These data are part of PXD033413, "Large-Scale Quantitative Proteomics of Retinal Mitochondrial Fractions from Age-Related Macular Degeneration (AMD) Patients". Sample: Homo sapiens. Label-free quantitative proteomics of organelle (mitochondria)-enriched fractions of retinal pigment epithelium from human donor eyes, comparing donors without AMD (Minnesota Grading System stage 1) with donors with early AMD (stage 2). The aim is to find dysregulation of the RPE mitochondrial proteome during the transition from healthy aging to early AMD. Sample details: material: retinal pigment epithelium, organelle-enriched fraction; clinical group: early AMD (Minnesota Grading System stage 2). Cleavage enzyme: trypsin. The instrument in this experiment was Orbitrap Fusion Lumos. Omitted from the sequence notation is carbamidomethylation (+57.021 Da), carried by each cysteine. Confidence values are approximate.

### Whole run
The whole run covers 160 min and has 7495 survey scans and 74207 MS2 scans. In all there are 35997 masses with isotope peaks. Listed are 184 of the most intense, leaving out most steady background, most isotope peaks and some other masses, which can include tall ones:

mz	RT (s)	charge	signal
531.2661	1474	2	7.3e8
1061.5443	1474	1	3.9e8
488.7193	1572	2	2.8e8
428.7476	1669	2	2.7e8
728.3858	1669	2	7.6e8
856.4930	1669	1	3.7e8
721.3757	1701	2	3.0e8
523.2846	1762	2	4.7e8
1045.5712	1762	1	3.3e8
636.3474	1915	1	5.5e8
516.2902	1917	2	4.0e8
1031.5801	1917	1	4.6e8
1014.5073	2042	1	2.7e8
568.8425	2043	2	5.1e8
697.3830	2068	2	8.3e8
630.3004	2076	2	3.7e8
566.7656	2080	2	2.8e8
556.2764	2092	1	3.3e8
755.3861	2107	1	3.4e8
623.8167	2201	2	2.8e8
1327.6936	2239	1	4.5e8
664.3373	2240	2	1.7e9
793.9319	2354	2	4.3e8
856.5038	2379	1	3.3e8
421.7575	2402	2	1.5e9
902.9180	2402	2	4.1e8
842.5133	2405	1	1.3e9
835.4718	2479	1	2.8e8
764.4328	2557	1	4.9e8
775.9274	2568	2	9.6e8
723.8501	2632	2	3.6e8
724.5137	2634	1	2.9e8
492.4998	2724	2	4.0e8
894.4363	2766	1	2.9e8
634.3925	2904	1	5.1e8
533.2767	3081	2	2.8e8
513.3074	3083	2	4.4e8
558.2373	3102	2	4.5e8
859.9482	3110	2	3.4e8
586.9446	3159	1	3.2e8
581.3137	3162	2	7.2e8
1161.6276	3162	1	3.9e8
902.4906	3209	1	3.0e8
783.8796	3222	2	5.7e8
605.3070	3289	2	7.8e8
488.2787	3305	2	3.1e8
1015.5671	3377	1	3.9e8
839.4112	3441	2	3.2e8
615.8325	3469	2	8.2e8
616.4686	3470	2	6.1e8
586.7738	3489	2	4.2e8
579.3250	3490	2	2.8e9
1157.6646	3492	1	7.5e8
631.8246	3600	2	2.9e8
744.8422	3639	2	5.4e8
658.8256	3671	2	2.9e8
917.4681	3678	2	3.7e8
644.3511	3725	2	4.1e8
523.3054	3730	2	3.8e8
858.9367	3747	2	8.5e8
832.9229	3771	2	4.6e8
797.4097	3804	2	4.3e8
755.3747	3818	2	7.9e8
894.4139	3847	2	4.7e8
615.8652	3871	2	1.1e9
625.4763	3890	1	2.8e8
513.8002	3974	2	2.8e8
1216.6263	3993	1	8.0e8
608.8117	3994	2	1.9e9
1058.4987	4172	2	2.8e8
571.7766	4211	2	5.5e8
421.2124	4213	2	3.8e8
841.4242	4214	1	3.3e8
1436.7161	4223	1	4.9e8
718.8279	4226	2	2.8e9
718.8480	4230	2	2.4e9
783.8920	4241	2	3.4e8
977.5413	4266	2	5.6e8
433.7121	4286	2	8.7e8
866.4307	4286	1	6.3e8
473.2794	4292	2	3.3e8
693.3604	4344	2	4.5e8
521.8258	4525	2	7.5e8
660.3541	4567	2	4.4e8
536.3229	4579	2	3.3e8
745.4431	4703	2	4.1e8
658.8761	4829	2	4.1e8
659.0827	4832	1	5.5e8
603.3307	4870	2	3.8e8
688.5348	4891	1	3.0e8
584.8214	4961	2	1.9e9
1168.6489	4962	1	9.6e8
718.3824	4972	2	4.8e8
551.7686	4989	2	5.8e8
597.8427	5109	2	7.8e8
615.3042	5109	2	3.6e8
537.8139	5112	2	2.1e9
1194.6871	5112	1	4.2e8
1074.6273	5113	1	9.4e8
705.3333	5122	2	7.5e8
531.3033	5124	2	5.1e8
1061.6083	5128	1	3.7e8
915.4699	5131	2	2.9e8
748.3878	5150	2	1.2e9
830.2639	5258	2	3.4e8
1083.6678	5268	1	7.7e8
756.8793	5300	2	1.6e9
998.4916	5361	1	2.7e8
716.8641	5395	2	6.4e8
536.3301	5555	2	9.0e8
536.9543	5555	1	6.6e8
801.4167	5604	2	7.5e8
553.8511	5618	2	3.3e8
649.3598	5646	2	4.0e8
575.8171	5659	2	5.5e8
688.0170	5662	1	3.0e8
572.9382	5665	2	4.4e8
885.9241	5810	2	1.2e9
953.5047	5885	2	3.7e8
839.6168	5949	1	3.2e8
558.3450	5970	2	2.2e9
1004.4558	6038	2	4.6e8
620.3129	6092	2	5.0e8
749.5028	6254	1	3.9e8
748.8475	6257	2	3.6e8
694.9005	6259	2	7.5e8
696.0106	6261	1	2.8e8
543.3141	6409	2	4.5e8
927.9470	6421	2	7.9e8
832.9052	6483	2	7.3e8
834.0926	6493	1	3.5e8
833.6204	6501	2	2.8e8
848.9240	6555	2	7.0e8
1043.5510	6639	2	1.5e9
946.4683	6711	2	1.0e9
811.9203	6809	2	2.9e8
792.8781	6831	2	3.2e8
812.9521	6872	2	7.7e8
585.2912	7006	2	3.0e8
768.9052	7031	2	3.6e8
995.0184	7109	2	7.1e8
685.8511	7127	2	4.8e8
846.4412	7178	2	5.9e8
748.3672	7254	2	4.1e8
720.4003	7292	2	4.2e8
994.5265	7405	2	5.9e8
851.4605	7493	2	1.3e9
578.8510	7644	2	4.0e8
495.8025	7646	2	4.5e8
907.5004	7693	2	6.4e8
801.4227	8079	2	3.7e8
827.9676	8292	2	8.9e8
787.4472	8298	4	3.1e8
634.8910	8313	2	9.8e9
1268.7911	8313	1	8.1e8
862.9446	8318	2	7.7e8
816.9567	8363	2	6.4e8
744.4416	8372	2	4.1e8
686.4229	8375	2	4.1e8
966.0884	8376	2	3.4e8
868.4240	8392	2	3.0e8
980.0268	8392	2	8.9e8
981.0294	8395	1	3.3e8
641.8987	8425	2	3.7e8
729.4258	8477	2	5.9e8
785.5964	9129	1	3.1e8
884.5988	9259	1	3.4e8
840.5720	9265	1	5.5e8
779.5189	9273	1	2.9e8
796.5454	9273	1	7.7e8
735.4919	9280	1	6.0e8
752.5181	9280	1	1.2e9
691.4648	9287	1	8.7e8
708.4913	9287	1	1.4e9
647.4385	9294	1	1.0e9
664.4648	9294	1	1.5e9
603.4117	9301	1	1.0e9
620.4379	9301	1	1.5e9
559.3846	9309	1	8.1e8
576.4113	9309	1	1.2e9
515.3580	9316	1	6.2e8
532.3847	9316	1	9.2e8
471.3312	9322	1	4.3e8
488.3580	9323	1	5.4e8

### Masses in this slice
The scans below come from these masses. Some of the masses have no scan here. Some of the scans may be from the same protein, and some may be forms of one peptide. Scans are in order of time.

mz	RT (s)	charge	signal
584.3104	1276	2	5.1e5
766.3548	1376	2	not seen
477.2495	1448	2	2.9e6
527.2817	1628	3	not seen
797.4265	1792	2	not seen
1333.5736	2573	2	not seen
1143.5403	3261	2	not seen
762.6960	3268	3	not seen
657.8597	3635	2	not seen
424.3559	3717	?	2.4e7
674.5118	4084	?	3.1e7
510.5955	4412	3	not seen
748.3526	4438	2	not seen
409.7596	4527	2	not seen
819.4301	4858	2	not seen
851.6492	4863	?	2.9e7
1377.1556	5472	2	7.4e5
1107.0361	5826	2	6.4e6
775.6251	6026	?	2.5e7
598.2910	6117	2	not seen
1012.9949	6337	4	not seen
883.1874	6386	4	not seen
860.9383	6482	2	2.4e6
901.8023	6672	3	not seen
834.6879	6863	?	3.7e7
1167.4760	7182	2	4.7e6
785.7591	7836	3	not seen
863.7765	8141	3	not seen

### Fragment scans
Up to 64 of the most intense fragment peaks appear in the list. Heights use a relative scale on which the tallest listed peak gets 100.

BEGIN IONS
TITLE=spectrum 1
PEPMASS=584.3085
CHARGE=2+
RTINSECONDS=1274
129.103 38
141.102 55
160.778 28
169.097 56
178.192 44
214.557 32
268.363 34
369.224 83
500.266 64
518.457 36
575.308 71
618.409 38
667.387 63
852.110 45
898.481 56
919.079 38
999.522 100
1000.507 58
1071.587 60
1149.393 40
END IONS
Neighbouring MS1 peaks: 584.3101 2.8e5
Labelled peaks: nothing assigned
Possible identities: no peptide assigned

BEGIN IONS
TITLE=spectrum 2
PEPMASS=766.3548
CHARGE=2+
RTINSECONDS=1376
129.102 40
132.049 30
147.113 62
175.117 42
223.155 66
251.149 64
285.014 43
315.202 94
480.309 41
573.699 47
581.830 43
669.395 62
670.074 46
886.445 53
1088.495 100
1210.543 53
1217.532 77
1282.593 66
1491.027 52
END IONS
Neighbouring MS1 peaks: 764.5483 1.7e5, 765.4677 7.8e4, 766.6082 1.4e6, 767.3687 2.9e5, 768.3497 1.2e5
Labelled peaks:
y1 +K	147.113
y3 +PA	315.202
y6 +PKE	669.395
y8 +GC	886.445
y10 +SD	1088.495
y1-H2O	129.102
Possible identities: {"GGSLESDGCPKEPAK": "fairly confident, 90%"}

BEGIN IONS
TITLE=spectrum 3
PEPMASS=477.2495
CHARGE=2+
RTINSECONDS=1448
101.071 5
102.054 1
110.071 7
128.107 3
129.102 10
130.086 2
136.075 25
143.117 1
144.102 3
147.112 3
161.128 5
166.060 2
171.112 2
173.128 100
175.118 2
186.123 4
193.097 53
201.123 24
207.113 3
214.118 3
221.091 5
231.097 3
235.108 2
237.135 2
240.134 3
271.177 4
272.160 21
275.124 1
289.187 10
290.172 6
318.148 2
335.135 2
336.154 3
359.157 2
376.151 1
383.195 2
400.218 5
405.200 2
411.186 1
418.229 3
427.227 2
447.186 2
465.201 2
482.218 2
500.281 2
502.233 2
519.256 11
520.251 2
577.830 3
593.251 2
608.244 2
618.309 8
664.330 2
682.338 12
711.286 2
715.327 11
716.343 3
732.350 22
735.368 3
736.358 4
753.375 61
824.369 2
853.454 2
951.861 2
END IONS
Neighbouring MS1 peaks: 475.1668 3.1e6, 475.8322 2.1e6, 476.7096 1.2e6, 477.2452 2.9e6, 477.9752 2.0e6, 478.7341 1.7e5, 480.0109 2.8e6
Labelled peaks:
y1 +K[Methyl]	161.128
y2 +Q	289.187
y3 +E	418.229
y5 +YT	682.338
y6 +A	753.375
b2 +TV	201.123
b3 +A	272.160
y1-H2O	143.117
y1-NH3	144.102
y2-H2O	271.177
y3-H2O	400.218
y5-H2O	664.330
y6-H2O	735.368
a2	173.128
internal VA	171.112
internal AY-CO	207.113
internal TE	231.097
internal AY	235.108
internal AYT	336.154
internal TEQ	359.157
imm. Q	101.071
imm. E	102.054
imm. Y	136.075
Possible identities: {"TVAYTEQK[Methyl]": "tentative, 40%"}

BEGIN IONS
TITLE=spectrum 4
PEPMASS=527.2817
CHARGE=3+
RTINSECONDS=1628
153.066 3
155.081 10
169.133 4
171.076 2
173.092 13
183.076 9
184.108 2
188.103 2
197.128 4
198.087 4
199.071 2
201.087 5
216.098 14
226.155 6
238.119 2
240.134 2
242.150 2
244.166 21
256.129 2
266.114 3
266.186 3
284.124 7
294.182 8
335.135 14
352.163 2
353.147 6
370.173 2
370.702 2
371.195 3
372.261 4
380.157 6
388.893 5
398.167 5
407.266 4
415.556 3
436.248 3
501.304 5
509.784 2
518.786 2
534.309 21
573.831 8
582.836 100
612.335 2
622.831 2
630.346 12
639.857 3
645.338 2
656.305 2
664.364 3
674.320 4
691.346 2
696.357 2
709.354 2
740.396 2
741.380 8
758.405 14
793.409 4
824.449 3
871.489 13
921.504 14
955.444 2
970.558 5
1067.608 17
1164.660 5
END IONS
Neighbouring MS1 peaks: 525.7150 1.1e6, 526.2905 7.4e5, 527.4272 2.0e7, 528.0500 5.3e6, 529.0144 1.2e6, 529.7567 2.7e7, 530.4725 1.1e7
Labelled peaks:
y2 +PK	244.166
y3 +K	372.261
y4 +E	501.304
y5 +E	630.346
y6 +Q	758.405
y7 +I	871.489
y7++	436.248
y8 +V	970.558
y9 +P	1067.608
y9++	534.309
y10 +P	1164.660
y10++	582.836
y11++ +N	639.857
b2 +EA	201.087
b7	709.354
y2-H2O	226.155
y4-H2O++	242.150
y5-H2O	612.335
y6-H2O	740.396
y6-NH3	741.380
y6-H2O++	370.702
y6-NH3++	371.195
y10-H2O++	573.831
b2-H2O	183.076
b3-H2O	284.124
b4-H2O	398.167
b7-H2O	691.346
a2	173.092
internal PV-CO	169.133
internal TN-CO	188.103
internal PV	197.128
internal TN-H2O	198.087
internal TN	216.098
internal PPV	294.182
internal PPVI	407.266
internal PPVIQE	664.364
internal PVIQEE	696.357
Possible identities: {"EATNPPVIQEEKPK": "confident, 99%"}

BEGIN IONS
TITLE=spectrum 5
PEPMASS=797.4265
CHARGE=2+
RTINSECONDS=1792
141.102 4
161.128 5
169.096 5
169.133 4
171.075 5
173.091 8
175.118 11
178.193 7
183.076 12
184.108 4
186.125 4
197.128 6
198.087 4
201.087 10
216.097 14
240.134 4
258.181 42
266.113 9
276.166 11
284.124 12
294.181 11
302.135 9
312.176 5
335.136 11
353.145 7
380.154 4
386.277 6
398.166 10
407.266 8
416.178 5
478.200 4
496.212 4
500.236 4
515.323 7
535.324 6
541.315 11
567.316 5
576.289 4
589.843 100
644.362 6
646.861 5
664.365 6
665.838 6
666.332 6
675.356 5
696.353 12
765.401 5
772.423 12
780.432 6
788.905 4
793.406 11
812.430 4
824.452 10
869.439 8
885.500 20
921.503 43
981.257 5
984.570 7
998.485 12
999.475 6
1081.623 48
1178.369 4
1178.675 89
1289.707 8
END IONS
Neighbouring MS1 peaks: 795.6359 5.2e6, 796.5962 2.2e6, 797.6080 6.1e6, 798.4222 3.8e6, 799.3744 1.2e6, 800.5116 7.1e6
Labelled peaks: nothing assigned
Possible identities: no peptide assigned

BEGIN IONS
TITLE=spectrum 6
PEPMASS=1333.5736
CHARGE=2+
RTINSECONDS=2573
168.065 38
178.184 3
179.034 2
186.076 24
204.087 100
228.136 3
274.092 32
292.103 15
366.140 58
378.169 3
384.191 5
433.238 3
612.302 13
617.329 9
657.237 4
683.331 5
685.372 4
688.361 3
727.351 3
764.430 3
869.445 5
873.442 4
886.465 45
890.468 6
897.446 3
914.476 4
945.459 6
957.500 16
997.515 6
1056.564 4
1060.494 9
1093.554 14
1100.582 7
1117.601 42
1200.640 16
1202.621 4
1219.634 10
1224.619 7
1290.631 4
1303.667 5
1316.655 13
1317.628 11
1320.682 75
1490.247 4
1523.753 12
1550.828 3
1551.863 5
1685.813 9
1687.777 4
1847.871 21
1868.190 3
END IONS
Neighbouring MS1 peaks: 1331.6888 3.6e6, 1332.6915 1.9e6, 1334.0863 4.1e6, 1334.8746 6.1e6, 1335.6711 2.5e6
Labelled peaks:
y4	433.238
y8	890.468
b2 +VQ	228.136
b6	685.372
b8 +TQ	914.476
y8-NH3	873.442
b8-NH3	897.446
HexNAc-2H2O oxonium	168.065
HexNAc-H2O oxonium	186.076
HexNAc oxonium	204.087
NeuAc-H2O oxonium	274.092
NeuAc oxonium	292.103
HexHexNAc oxonium	366.140
HexHexNAcNeuAc oxonium	657.237
Y0	1117.601
Y1	1320.682
Y2	1523.753
Y3	1685.813
Y4	1847.871
Possible identities: {"VQPFN[Glycan:HexNAc3Hex4NeuAc1]VTQGK": "fairly confident, 90%"}

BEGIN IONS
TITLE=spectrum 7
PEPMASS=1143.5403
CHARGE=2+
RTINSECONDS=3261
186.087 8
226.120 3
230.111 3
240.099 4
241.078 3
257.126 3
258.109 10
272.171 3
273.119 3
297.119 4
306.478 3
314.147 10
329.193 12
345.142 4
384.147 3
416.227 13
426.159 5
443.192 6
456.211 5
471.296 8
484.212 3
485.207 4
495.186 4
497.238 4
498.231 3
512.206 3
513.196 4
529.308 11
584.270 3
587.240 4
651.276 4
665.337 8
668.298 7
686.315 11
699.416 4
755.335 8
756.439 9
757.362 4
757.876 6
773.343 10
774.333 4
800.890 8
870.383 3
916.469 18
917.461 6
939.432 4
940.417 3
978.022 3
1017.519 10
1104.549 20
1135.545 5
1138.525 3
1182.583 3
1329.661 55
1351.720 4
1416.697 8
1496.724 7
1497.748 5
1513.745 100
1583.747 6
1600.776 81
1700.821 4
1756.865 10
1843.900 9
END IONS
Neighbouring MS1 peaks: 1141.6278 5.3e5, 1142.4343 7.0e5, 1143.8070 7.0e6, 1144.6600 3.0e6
Labelled peaks:
y2 +PR	272.171
y3 +G	329.193
y4 +S	416.227
y5 +L	529.308
y7 +GL	699.416
y8 +G	756.439
y9 +C	916.469
y10 +T	1017.519
y11 +S	1104.549
y13 +PQ	1329.661
y13++	665.337
y14 +S	1416.697
y15 +P	1513.745
y16 +S	1600.776
y16++	800.890
y18 +GV	1756.865
y19 +S	1843.900
b2 +GQ	186.087
b3 +Q	314.147
b4 +E	443.192
b6 +SG	587.240
b7 +V	686.315
b8 +S	773.343
b9 +P	870.383
y15-NH3	1496.724
y16-NH3	1583.747
b3-NH3	297.119
b4-NH3	426.159
b5-H2O	512.206
b5-NH3	513.196
b7-H2O	668.298
b8-H2O	755.335
b10-H2O	939.432
b10-NH3	940.417
internal PQ	226.120
internal QE-H2O	240.099
internal QQ	257.126
internal QE	258.109
internal QES	345.142
internal PSPQS	497.238
Possible identities: {"GQQESGVSPSPQSTCGGLLSGPR": "confident, 99%"}

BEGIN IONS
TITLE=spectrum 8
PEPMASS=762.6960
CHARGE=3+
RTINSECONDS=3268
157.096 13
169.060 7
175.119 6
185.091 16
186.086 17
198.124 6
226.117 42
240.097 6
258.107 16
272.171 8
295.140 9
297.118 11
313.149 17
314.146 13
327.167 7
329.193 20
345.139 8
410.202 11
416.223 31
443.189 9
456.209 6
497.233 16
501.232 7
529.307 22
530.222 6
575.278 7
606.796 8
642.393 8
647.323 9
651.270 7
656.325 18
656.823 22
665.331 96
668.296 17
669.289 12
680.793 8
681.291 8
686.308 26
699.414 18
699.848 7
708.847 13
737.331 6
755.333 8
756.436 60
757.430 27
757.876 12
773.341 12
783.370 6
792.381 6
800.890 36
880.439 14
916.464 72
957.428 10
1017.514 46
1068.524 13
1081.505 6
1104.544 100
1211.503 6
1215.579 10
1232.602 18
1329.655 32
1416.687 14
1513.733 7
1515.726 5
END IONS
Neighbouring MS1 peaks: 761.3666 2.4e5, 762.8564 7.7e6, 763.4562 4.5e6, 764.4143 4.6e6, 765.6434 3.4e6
The same neutral mass as scan 7, at another charge and at about the same time. Recurring here: that scan's y9, y10, y11, y13, y13++, y14, y15 and y16++.
Labelled peaks:
y1 +R	175.119
y2 +P	272.171
y3 +G	329.193
y4 +S	416.223
y5 +L	529.307
y6 +L	642.393
y7 +G	699.414
y8 +G	756.436
y9 +C	916.464
y10 +T	1017.514
y11 +S	1104.544
y12 +Q	1232.602
y13 +P	1329.655
y13++	665.331
y14 +S	1416.687
y14++	708.847
y15 +P	1513.733
y16++ +S	800.890
b2 +GQ	186.086
b3 +Q	314.146
b4 +E	443.189
b5 +S	530.222
b7 +GV	686.308
b8 +S	773.341
b10 +PS	957.428
y12-NH3	1215.579
y13-H2O++	656.325
y13-NH3++	656.823
y14-H2O++	699.848
y16-NH3++	792.381
b2-NH3	169.060
b3-NH3	297.118
b7-H2O	668.296
b8-H2O	755.333
internal GV	157.096
internal SP	185.091
internal PQ-CO	198.124
internal PQ	226.117
internal QE-H2O	240.097
internal QE	258.107
internal SPQ-H2O	295.140
internal SPQ	313.149
internal QES	345.139
internal PSPQ	410.202
internal PSPQS	497.233
Possible identities: {"GQQESGVSPSPQSTCGGLLSGPR": "confident, 99%"}

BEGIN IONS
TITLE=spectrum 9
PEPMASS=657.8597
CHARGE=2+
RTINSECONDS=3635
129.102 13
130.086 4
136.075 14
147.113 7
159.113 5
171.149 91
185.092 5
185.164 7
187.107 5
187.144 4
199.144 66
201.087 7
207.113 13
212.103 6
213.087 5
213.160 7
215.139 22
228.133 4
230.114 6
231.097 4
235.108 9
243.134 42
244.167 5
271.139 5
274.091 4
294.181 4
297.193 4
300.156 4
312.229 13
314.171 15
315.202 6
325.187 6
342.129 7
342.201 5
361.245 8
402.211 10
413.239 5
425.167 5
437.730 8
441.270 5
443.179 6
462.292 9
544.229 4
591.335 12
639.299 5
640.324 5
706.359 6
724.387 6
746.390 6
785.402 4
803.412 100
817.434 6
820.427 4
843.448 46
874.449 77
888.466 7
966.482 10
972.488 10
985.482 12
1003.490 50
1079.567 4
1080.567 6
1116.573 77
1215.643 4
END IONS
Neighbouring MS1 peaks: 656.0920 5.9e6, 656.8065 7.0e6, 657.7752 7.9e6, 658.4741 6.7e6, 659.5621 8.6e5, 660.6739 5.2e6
Labelled peaks:
y1 +K	147.113
y3 +TL	361.245
y4 +T	462.292
y5 +E	591.335
y6 +D	706.359
y7 +P	803.412
y7++	402.211
y8 +A	874.449
y8++	437.730
y9 +E	1003.490
y10 +L	1116.573
y11 +V	1215.643
b2 +VV	199.144
b3 +L	312.229
b4 +E	441.270
b7 +APD	724.387
y1-H2O	129.102
y1-NH3	130.086
y7-H2O	785.402
y9-H2O	985.482
a2	171.149
internal PD-CO	185.092
internal VL-CO	185.164
internal TL-CO	187.144
internal EA	201.087
internal PD	213.087
internal VL	213.160
internal TL	215.139
internal ET	231.097
internal LE	243.134
internal LEA	314.171
internal PDE	342.129
internal VLE	342.201
internal VLEA	413.239
internal PDET	443.179
Possible identities: {"VVLEAPDETTLK": "confident, 99%"}

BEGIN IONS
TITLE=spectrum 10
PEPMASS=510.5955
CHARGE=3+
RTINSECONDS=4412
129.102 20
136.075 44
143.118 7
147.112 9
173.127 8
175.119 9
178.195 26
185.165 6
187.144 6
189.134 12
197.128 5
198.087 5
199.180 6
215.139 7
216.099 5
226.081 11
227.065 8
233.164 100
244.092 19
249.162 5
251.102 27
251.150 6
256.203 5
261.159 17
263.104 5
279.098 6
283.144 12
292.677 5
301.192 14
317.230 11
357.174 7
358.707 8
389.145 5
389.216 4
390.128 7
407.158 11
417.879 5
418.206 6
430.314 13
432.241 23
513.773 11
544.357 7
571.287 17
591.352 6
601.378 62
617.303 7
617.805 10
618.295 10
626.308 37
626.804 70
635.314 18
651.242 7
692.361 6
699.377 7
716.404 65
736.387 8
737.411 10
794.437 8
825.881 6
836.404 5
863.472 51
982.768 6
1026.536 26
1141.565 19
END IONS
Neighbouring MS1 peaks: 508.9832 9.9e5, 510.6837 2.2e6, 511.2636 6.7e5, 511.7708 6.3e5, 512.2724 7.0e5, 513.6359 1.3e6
Labelled peaks:
y1 +R[Methyl]	189.134
y2 +K	317.230
y3 +L	430.314
y4 +N	544.357
y5 +G	601.378
y5++	301.192
y6 +D	716.404
y6++	358.707
y7 +F	863.472
y7++	432.241
y8 +Y	1026.536
y8++	513.773
y9 +D	1141.565
y9++	571.287
y10++ +Q	635.314
b2 +FL	261.159
b3 +Q	389.216
y5-NH3++	292.677
y6-NH3	699.377
y10-H2O++	626.308
y10-NH3++	626.804
a2	233.164
internal QD-CO	216.099
internal QD	244.092
internal DY-CO	251.102
internal FD	263.104
internal DY	279.098
internal LQD	357.174
internal QDY	407.158
imm. Y	136.075
Possible identities: {"FLQDYFDGNLKR[Methyl]": "tentative, 60%", "FLQDYFDGNLK[Methyl]R": "doubtful, 30%"}
The peaks do not settle the modification site.

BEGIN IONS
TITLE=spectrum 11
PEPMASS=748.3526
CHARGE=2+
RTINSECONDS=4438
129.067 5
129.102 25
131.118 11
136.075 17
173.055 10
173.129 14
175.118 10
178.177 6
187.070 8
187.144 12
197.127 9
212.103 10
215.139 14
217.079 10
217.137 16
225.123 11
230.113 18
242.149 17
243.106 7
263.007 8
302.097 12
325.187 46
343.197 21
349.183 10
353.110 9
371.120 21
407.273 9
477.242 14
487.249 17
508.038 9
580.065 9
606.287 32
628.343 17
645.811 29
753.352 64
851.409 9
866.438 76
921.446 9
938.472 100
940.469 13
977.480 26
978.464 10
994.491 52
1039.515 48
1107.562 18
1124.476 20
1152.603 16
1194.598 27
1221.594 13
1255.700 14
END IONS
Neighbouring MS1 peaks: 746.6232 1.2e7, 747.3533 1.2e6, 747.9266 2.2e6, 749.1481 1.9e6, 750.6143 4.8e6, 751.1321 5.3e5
Labelled peaks:
y1 +R	175.118
y3 +SS	349.183
y4 +Q	477.242
y5 +E	606.287
y6 +F	753.352
y7 +L	866.438
y8 +Q	994.491
y9 +L	1107.562
y10 +S	1194.598
b2 +DG	173.055
b3 +E	302.097
y8-NH3	977.480
b4-H2O	371.120
Possible identities: {"DGESLQLFEQSSR": "confident, 99%"}

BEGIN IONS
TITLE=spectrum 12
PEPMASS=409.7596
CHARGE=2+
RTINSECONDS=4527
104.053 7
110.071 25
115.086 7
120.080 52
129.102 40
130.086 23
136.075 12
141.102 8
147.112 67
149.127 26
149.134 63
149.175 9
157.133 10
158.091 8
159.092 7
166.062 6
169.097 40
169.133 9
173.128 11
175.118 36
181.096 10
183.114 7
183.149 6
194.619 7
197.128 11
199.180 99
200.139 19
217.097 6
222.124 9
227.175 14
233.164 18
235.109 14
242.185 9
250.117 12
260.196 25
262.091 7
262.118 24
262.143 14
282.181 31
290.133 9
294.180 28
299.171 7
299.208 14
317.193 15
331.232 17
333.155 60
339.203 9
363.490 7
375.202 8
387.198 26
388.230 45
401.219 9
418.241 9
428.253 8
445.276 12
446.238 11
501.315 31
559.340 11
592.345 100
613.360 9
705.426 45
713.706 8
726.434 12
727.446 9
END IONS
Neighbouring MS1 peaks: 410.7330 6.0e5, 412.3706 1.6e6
Labelled peaks:
y1 +K	147.112
y2 +L	260.196
y3 +A	331.232
y4 +N	445.276
y5 +F	592.345
y6 +L	705.426
b2 +LL	227.175
y1-H2O	129.102
y1-NH3	130.086
y2-H2O	242.185
y4-NH3	428.253
a2	199.180
internal NAL	299.171
internal FNA	333.155
internal LFN	375.202
internal LFNA	446.238
imm. F	120.080
Possible identities: {"LLFNALK": "confident, 99%"}

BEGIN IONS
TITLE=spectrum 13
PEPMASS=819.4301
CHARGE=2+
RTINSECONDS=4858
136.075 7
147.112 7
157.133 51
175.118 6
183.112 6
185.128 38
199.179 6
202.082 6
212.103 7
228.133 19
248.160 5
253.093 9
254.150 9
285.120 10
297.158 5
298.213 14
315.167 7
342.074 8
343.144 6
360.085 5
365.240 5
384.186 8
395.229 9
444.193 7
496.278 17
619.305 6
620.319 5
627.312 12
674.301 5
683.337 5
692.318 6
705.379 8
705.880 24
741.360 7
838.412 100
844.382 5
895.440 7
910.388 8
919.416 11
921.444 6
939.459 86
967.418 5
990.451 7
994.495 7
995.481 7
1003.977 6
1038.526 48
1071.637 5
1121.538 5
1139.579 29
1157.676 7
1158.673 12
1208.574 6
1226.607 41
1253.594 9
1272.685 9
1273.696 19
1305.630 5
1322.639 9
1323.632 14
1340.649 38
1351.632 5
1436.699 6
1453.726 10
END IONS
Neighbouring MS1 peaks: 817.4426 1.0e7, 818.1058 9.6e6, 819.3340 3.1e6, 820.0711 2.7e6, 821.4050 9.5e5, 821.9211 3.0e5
Labelled peaks:
y1 +K	147.112
y2 +T	248.160
y3 +F	395.229
y4 +T	496.278
y5 +M	627.312
y6 +N	741.360
y7 +P	838.412
y8 +T	939.459
y9 +V	1038.526
y10 +T	1139.579
y11 +S	1226.607
y12 +N	1340.649
y13 +I	1453.726
b2 +AI	185.128
b3 +I	298.213
y8-H2O	921.444
y12-H2O	1322.639
y12-NH3	1323.632
y13-NH3	1436.699
a2	157.133
internal NS	202.082
internal PN	212.103
internal IN	228.133
internal INS-H2O	297.158
internal INS	315.167
internal PNM	343.144
internal TPNM	444.193
Possible identities: {"AIINSTVTPNMTFTK": "confident, 99%"}

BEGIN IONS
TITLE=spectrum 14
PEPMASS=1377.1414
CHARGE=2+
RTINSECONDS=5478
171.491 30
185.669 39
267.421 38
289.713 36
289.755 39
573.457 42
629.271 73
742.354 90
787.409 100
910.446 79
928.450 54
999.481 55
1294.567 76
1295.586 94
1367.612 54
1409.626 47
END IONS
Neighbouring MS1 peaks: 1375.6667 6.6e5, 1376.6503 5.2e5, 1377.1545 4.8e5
Labelled peaks: nothing assigned
Possible identities: not identified

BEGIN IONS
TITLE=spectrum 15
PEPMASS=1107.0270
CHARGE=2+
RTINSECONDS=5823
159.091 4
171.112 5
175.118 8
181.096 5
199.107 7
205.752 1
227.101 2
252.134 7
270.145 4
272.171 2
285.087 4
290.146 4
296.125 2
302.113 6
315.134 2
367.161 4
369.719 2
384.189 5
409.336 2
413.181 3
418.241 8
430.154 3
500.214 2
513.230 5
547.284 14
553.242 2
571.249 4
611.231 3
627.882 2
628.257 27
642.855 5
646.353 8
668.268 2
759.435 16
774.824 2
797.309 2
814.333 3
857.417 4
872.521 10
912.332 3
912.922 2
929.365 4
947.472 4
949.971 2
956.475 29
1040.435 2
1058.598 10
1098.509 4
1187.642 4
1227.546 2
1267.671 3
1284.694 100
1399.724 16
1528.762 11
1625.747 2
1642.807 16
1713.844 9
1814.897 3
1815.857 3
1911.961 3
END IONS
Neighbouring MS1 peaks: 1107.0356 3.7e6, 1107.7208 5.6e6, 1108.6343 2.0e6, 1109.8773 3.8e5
Labelled peaks:
y1 +R	175.118
y2 +D	290.146
y3 +K	418.241
y4 +E	547.284
y5 +V	646.353
y6 +L	759.435
y7 +I	872.521
y8 +W	1058.598
y9 +E	1187.642
y10 +P	1284.694
y10++	642.855
y11 +D	1399.724
y12 +E	1528.762
y13 +N	1642.807
y14 +A	1713.844
y14++	857.417
y15 +T	1814.897
y16 +P	1911.961
y16++	956.475
b2 +WD	302.113
b4 +PT	500.214
b5 +A	571.249
b7 +NE	814.333
b8 +D	929.365
y10-NH3	1267.671
y16-H2O++	947.472
b5-H2O	553.242
b6-NH3	668.268
b7-NH3	797.309
b8-NH3	912.332
precursor-NH3++	1098.509
internal PT-CO	171.112
internal PT-H2O	181.096
internal PT	199.107
internal PE	227.101
internal PTA-H2O	252.134
internal PTA	270.145
internal PTAN	384.189
internal PEW	413.181
internal ANED	430.154
internal PTANE	513.230
internal PTANED	628.257
imm. W	159.091
Possible identities: {"WDPTANEDPEWILVEKDR": "confident, 99%"}

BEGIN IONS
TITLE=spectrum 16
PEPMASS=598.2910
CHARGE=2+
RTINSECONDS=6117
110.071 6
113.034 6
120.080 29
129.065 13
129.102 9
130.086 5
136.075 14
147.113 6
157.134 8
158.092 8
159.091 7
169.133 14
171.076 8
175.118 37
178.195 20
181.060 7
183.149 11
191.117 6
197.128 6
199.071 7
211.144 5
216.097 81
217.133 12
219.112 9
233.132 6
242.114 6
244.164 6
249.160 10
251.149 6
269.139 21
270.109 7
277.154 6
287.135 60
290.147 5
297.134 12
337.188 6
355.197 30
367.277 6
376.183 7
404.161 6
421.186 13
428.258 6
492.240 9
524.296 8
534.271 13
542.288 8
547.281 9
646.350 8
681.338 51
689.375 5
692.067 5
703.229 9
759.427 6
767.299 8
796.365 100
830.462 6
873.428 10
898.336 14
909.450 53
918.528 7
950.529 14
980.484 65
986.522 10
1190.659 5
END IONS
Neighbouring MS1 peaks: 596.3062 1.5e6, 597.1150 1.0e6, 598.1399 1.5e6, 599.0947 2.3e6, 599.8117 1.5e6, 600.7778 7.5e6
Labelled peaks:
y1 +R	175.118
y2 +D	290.147
y3 +M	421.186
y4 +L	534.271
y5 +F	681.338
y6 +D	796.365
y7 +I	909.450
y8 +A	980.484
b2 +TN	216.097
b3 +A	287.135
y1-NH3	158.092
y3-NH3	404.161
b2-NH3	199.071
b3-NH3	270.109
internal IDF	376.183
imm. F	120.080
Possible identities: {"TNAIDFLMDR": "confident, 99%"}

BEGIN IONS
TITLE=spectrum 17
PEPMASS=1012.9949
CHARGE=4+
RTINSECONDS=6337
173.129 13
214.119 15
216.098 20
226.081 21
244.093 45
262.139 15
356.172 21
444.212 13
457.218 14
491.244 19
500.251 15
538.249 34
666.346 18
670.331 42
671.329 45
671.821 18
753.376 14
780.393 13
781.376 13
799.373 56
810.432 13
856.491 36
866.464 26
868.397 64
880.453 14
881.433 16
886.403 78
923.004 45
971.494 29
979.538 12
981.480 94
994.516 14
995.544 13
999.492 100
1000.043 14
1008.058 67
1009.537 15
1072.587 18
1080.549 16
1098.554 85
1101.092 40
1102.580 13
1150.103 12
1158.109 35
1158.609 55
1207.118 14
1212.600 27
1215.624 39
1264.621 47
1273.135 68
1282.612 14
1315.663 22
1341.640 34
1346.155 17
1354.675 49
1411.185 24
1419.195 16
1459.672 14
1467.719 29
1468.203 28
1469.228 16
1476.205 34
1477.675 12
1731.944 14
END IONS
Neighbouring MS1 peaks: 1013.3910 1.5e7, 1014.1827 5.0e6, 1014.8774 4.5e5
Labelled peaks:
y2 +DK	262.139
y4 +FE	538.249
y5 +K	666.346
y6 +N	780.393
y7 +T	881.433
y8 +L	994.516
y11 +PSH	1315.663
y14 +LFR	1731.944
y14++	866.464
y15++ +I	923.004
y16++ +I	979.538
y17++ +G	1008.058
y18++ +E	1072.587
y19++ +G	1101.092
y20++ +N	1158.109
y21++ +D	1215.624
y22++ +D	1273.135
y23++ +Y	1354.675
y24++ +E	1419.195
y25++ +N	1476.205
b3 +FAH	356.172
b4 +T	457.218
b6 +NV	670.331
b7 +E	799.373
b8 +S	886.403
b9 +L	999.492
b9++	500.251
b10 +V	1098.554
b11 +N	1212.600
b12 +E	1341.640
b12++	671.329
y21-NH3++	1207.118
y22-NH3++	1264.621
y23-NH3++	1346.155
y25-NH3++	1467.719
b7-H2O	781.376
b8-H2O	868.397
b9-H2O	981.480
b9-H2O++	491.244
b10-H2O	1080.549
a9	971.494
internal NV	214.119
internal TN	216.098
internal NE-H2O	226.081
internal NE	244.093
internal TNVE	444.212
y20++ 13C	1158.609
Possible identities: {"FAHTNVESLVNEYDDNGEGIILFRPSHLTNKFEDK": "confident, 99%"}

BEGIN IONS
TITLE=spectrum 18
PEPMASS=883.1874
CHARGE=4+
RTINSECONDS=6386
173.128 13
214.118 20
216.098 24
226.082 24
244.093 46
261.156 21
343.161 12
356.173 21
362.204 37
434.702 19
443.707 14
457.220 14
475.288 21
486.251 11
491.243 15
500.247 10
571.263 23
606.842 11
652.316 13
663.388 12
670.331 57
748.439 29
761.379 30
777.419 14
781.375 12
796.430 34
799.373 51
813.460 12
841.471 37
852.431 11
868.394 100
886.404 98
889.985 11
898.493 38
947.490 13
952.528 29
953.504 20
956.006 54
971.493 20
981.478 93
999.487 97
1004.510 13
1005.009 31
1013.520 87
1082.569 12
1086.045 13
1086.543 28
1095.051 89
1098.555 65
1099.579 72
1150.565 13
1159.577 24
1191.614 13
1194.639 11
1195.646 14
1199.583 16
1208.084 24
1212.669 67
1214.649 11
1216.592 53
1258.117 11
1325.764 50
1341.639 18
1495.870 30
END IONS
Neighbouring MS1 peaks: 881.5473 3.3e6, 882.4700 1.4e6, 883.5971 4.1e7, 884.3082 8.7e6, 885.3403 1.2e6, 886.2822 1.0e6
Compared with scan 17, this peptide measures about 519.23 Da lighter. Shared peaks include scan 17's b4, b6, b7, b8, b9, b9++, b10 and b12. Shifted by that mass, divided by the ion's charge: that scan's y6 to 261.156 (y2 here), y7 to 362.204 (y3 here), y8 to 475.288 (y4 here), y11 to 796.430 (y7 here), y14++ to 606.842 (y10++ here).
Labelled peaks:
y2 +NK	261.156
y3 +T	362.204
y4 +L	475.288
y7 +PSH	796.430
y8 +R	952.528
y10 +LF	1212.669
y10++	606.842
y11 +I	1325.764
y11++	663.388
y13 +GI	1495.870
y13++	748.439
y15++ +GE	841.471
y16++ +N	898.493
y17++ +D	956.006
y18++ +D	1013.520
y19++ +Y	1095.051
y20++ +E	1159.577
y21++ +N	1216.592
b3 +FAH	356.173
b4 +T	457.220
b5 +N	571.263
b6 +V	670.331
b7 +E	799.373
b8 +S	886.404
b8++	443.707
b9 +L	999.487
b9++	500.247
b10 +V	1098.555
b12 +NE	1341.639
y9-NH3	1082.569
y10-NH3	1195.646
y16-NH3++	889.985
y17-NH3++	947.490
y18-H2O++	1004.510
y18-NH3++	1005.009
y19-H2O++	1086.045
y19-NH3++	1086.543
y20-H2O++	1150.565
y21-NH3++	1208.084
b6-H2O	652.316
b8-H2O	868.394
b8-H2O++	434.702
b9-H2O	981.478
b9-H2O++	491.243
a9	971.493
internal NV	214.118
internal TN	216.098
internal NE-H2O	226.082
internal NE	244.093
internal NVE	343.161
Possible identities: {"FAHTNVESLVNEYDDNGEGIILFRPSHLTNK": "confident, 99%"}

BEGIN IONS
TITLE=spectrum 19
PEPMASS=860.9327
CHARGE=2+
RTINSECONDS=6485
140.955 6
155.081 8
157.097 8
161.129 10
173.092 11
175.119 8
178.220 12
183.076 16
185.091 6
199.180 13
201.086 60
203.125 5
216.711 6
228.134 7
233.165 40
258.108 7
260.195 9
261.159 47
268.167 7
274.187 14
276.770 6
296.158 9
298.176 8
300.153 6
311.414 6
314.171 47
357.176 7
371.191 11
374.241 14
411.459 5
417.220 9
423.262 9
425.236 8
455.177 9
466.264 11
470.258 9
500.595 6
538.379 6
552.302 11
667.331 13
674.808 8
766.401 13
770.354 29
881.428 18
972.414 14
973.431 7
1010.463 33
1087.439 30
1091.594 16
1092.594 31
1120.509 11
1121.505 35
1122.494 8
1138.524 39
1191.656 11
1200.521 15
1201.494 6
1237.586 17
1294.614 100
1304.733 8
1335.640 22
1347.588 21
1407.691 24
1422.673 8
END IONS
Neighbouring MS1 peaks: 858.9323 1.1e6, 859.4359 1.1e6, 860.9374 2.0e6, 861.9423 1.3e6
Labelled peaks: nothing assigned
Possible identities: unassigned

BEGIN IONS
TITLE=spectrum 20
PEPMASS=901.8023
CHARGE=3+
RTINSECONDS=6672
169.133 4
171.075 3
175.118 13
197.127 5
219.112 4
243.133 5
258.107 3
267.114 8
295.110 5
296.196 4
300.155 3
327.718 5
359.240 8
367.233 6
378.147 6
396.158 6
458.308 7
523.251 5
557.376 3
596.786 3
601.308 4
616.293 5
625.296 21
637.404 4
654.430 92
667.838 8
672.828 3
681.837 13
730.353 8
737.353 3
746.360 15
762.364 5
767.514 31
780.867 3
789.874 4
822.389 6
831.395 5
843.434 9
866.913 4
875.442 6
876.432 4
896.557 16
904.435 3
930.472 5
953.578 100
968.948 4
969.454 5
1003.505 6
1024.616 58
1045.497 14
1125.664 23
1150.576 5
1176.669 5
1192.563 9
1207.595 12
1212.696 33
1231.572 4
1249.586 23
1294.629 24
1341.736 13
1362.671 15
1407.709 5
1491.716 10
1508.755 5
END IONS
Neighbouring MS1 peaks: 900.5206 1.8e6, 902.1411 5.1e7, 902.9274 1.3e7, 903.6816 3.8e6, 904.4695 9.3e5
Labelled peaks:
y1 +R	175.118
y3 +AI	359.240
y4 +V	458.308
y5 +V	557.376
y6 +P	654.430
y6++	327.718
y7 +I	767.514
y8 +E	896.557
y9 +G	953.578
y10 +A	1024.616
y11 +T	1125.664
y12 +S	1212.696
y13 +E	1341.736
b5	601.308
b6 +E	730.353
b7 +L	843.434
b8 +S	930.472
b9 +D	1045.497
b9++	523.251
b10 +F	1192.563
b10++	596.786
b11 +G	1249.586
b11++	625.296
b12 +L	1362.671
b12++	681.837
b13 +E	1491.716
b13++	746.360
b14++ +S	789.874
b17++ +TAG	904.435
b18++ +E	968.948
y6-NH3	637.404
b11-H2O	1231.572
b11-H2O++	616.293
b12-H2O++	672.828
b13-H2O++	737.353
b14-H2O++	780.867
b15-H2O++	831.395
b16-H2O++	866.913
internal PV-CO	169.133
internal PV	197.127
internal EL	243.133
internal AGE	258.107
internal PVV	296.196
internal GLE	300.155
internal PVVA	367.233
b18++ 13C	969.454
Possible identities: {"KTFSHELSDFGLESTAGEIPVVAIR": "confident, 99%"}
Looks chimeric with: YMTISGFQIEETIDR, 2+, precursor 901.93. Ions: b2 295.110, b3 396.158, y6 762.364, y7 875.442, y8 1003.505, y9 1150.576, y10 1207.595, y11 1294.629, y12 1407.709, y13 1508.755

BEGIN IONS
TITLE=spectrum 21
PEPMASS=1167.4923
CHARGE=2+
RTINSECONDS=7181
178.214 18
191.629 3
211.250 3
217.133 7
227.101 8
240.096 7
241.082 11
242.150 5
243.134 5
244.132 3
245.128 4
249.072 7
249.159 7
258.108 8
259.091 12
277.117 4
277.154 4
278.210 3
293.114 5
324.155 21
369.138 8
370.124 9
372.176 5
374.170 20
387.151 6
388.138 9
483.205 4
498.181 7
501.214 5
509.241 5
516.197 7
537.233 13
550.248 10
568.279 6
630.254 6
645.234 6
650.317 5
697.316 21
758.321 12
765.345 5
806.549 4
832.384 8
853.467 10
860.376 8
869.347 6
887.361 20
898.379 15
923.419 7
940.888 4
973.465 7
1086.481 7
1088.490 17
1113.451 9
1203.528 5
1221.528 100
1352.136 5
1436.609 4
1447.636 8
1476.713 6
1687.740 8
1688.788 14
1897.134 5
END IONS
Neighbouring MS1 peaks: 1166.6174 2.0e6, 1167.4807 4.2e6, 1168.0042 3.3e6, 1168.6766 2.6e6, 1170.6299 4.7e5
Labelled peaks:
y2 +DD	249.072
y7	898.379
y10 +PPE	1221.528
y12 +PE	1447.636
b2 +IE	243.134
b3 +E	372.176
b4 +E	501.214
b5 +E	630.254
b6 +Q	758.321
b7 +E	887.361
b9 +PE	1113.451
b12 +PPE	1436.609
y10-H2O	1203.528
b4-H2O	483.205
b7-H2O	869.347
internal PEP	324.155
internal EEQ-H2O	369.138
internal EEE-H2O	370.124
internal EPF	374.170
internal EEQ	387.151
internal EEE	388.138
internal PFEY	537.233
internal PEPPE	550.248
internal PPEPF	568.279
internal PFEYI	650.317
internal PPEPFE	697.316
internal PFEYID	765.345
Possible identities: {"IEEEEQEPEPPEPFEYIDD": "confident, 99%"}

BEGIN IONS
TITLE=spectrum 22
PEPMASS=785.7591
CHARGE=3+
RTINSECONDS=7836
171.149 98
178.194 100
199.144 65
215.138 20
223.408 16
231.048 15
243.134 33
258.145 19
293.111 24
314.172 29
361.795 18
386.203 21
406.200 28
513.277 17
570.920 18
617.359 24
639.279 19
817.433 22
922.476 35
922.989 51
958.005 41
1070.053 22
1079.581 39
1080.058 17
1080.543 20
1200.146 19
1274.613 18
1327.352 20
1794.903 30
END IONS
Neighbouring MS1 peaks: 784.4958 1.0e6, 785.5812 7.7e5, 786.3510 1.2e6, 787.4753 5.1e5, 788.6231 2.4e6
Compared with scan 9, this peptide measures about 1040.55 Da heavier. The peaks in common include that scan's b2. Shifted by that mass, divided by the ion's charge: scan 9's y7++ to 922.476 (y16++ here), y8++ to 958.005 (y17++ here).
Labelled peaks:
y5	617.359
y7 +AE	817.433
y16++	922.476
y17++ +A	958.005
b2 +VV	199.144
y2-NH3	258.145
y3-NH3	386.203
y19-H2O++	1070.053
a2	171.149
internal LEA	314.172
Possible identities: {"VVLEAPDETTLKELAETLQQK": "fairly confident, 90%"}

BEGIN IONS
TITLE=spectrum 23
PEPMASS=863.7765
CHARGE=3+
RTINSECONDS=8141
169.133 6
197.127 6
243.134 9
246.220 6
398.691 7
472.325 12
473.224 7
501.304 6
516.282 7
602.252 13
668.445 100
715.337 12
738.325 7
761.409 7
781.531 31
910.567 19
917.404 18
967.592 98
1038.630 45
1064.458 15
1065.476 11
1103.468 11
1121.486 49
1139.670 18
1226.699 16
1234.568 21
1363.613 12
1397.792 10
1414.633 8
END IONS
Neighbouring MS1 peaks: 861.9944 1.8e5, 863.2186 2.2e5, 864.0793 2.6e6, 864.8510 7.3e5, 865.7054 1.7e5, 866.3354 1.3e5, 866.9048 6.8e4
Labelled peaks:
y4	472.325
y6 +PV	668.445
y7 +I	781.531
y8 +E	910.567
y9 +G	967.592
y10 +A	1038.630
y11 +T	1139.670
y12 +S	1226.699
b5	602.252
b6 +L	715.337
b8 +SD	917.404
b9 +F	1064.458
b10 +G	1121.486
b11 +L	1234.568
b12 +E	1363.613
b10-H2O	1103.468
internal PV-CO	169.133
internal PV	197.127
internal EL	243.134
Possible identities: {"TFSHELSDFGLESTAGEIPVVAIR[Methyl]": "fairly confident, 85%"}

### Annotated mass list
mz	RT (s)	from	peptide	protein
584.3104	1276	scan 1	not assigned	-
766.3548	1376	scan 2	GGSLESDGCPKEPAK	MECP2 (or a close relative)
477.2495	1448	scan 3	TVAYTEQK[Methyl] (only a guess)	PDIA3, if the peptide is right
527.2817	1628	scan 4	EATNPPVIQEEKPK	PDIA3
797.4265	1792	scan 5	not assigned	-
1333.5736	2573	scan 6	VQPFN[Glycan:HexNAc3Hex4NeuAc1]VTQGK	LAMP2
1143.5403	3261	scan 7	GQQESGVSPSPQSTCGGLLSGPR	MFRP
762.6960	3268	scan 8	GQQESGVSPSPQSTCGGLLSGPR	MFRP
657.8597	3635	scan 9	VVLEAPDETTLK	PTRHD1
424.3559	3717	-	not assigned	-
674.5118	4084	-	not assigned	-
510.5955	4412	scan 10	FLQDYFDGNLKR[Methyl] (site uncertain)	PDIA3
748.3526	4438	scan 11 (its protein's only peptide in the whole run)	DGESLQLFEQSSR	FARS2 (rests on one peptide)
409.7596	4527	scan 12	LLFNALK	UGGT2
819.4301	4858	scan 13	AIINSTVTPNMTFTK	HOMER3
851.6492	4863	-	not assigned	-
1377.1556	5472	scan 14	not assigned	-
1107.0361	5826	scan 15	WDPTANEDPEWILVEKDR	RCN2
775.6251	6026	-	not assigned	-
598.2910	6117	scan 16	TNAIDFLMDR	UGGT2
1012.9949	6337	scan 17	FAHTNVESLVNEYDDNGEGIILFRPSHLTNKFEDK	PDIA3
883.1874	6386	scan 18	FAHTNVESLVNEYDDNGEGIILFRPSHLTNK	PDIA3
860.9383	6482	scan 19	not assigned	-
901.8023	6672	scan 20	KTFSHELSDFGLESTAGEIPVVAIR	PDIA3
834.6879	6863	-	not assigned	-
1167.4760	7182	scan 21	IEEEEQEPEPPEPFEYIDD	PSMD1
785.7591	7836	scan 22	VVLEAPDETTLKELAETLQQK	PTRHD1
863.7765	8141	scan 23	TFSHELSDFGLESTAGEIPVVAIR[Methyl]	PDIA3

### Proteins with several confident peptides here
- Scans 4, 10, 17, 18, 20 and 23: 6 peptides of Protein disulfide-isomerase A3 (PDIA3, P30101). These scans cover residues 184-218, 305-329, 352-363 and 483-496 of its 505 residues. Scan 3 may belong here too.
- Scans 9 and 22: 2 peptides of Putative peptidyl-tRNA hydrolase PTRHD1 (PTRHD1, Q6GMV3). These scans cover residues 81-101 of its 140 residues.
- Scans 12 and 16: 2 peptides of UDP-glucose:glycoprotein glucosyltransferase 2 (UGGT2, Q9NYU1). These scans cover residues 666-675 and 757-763 of its 1516 residues.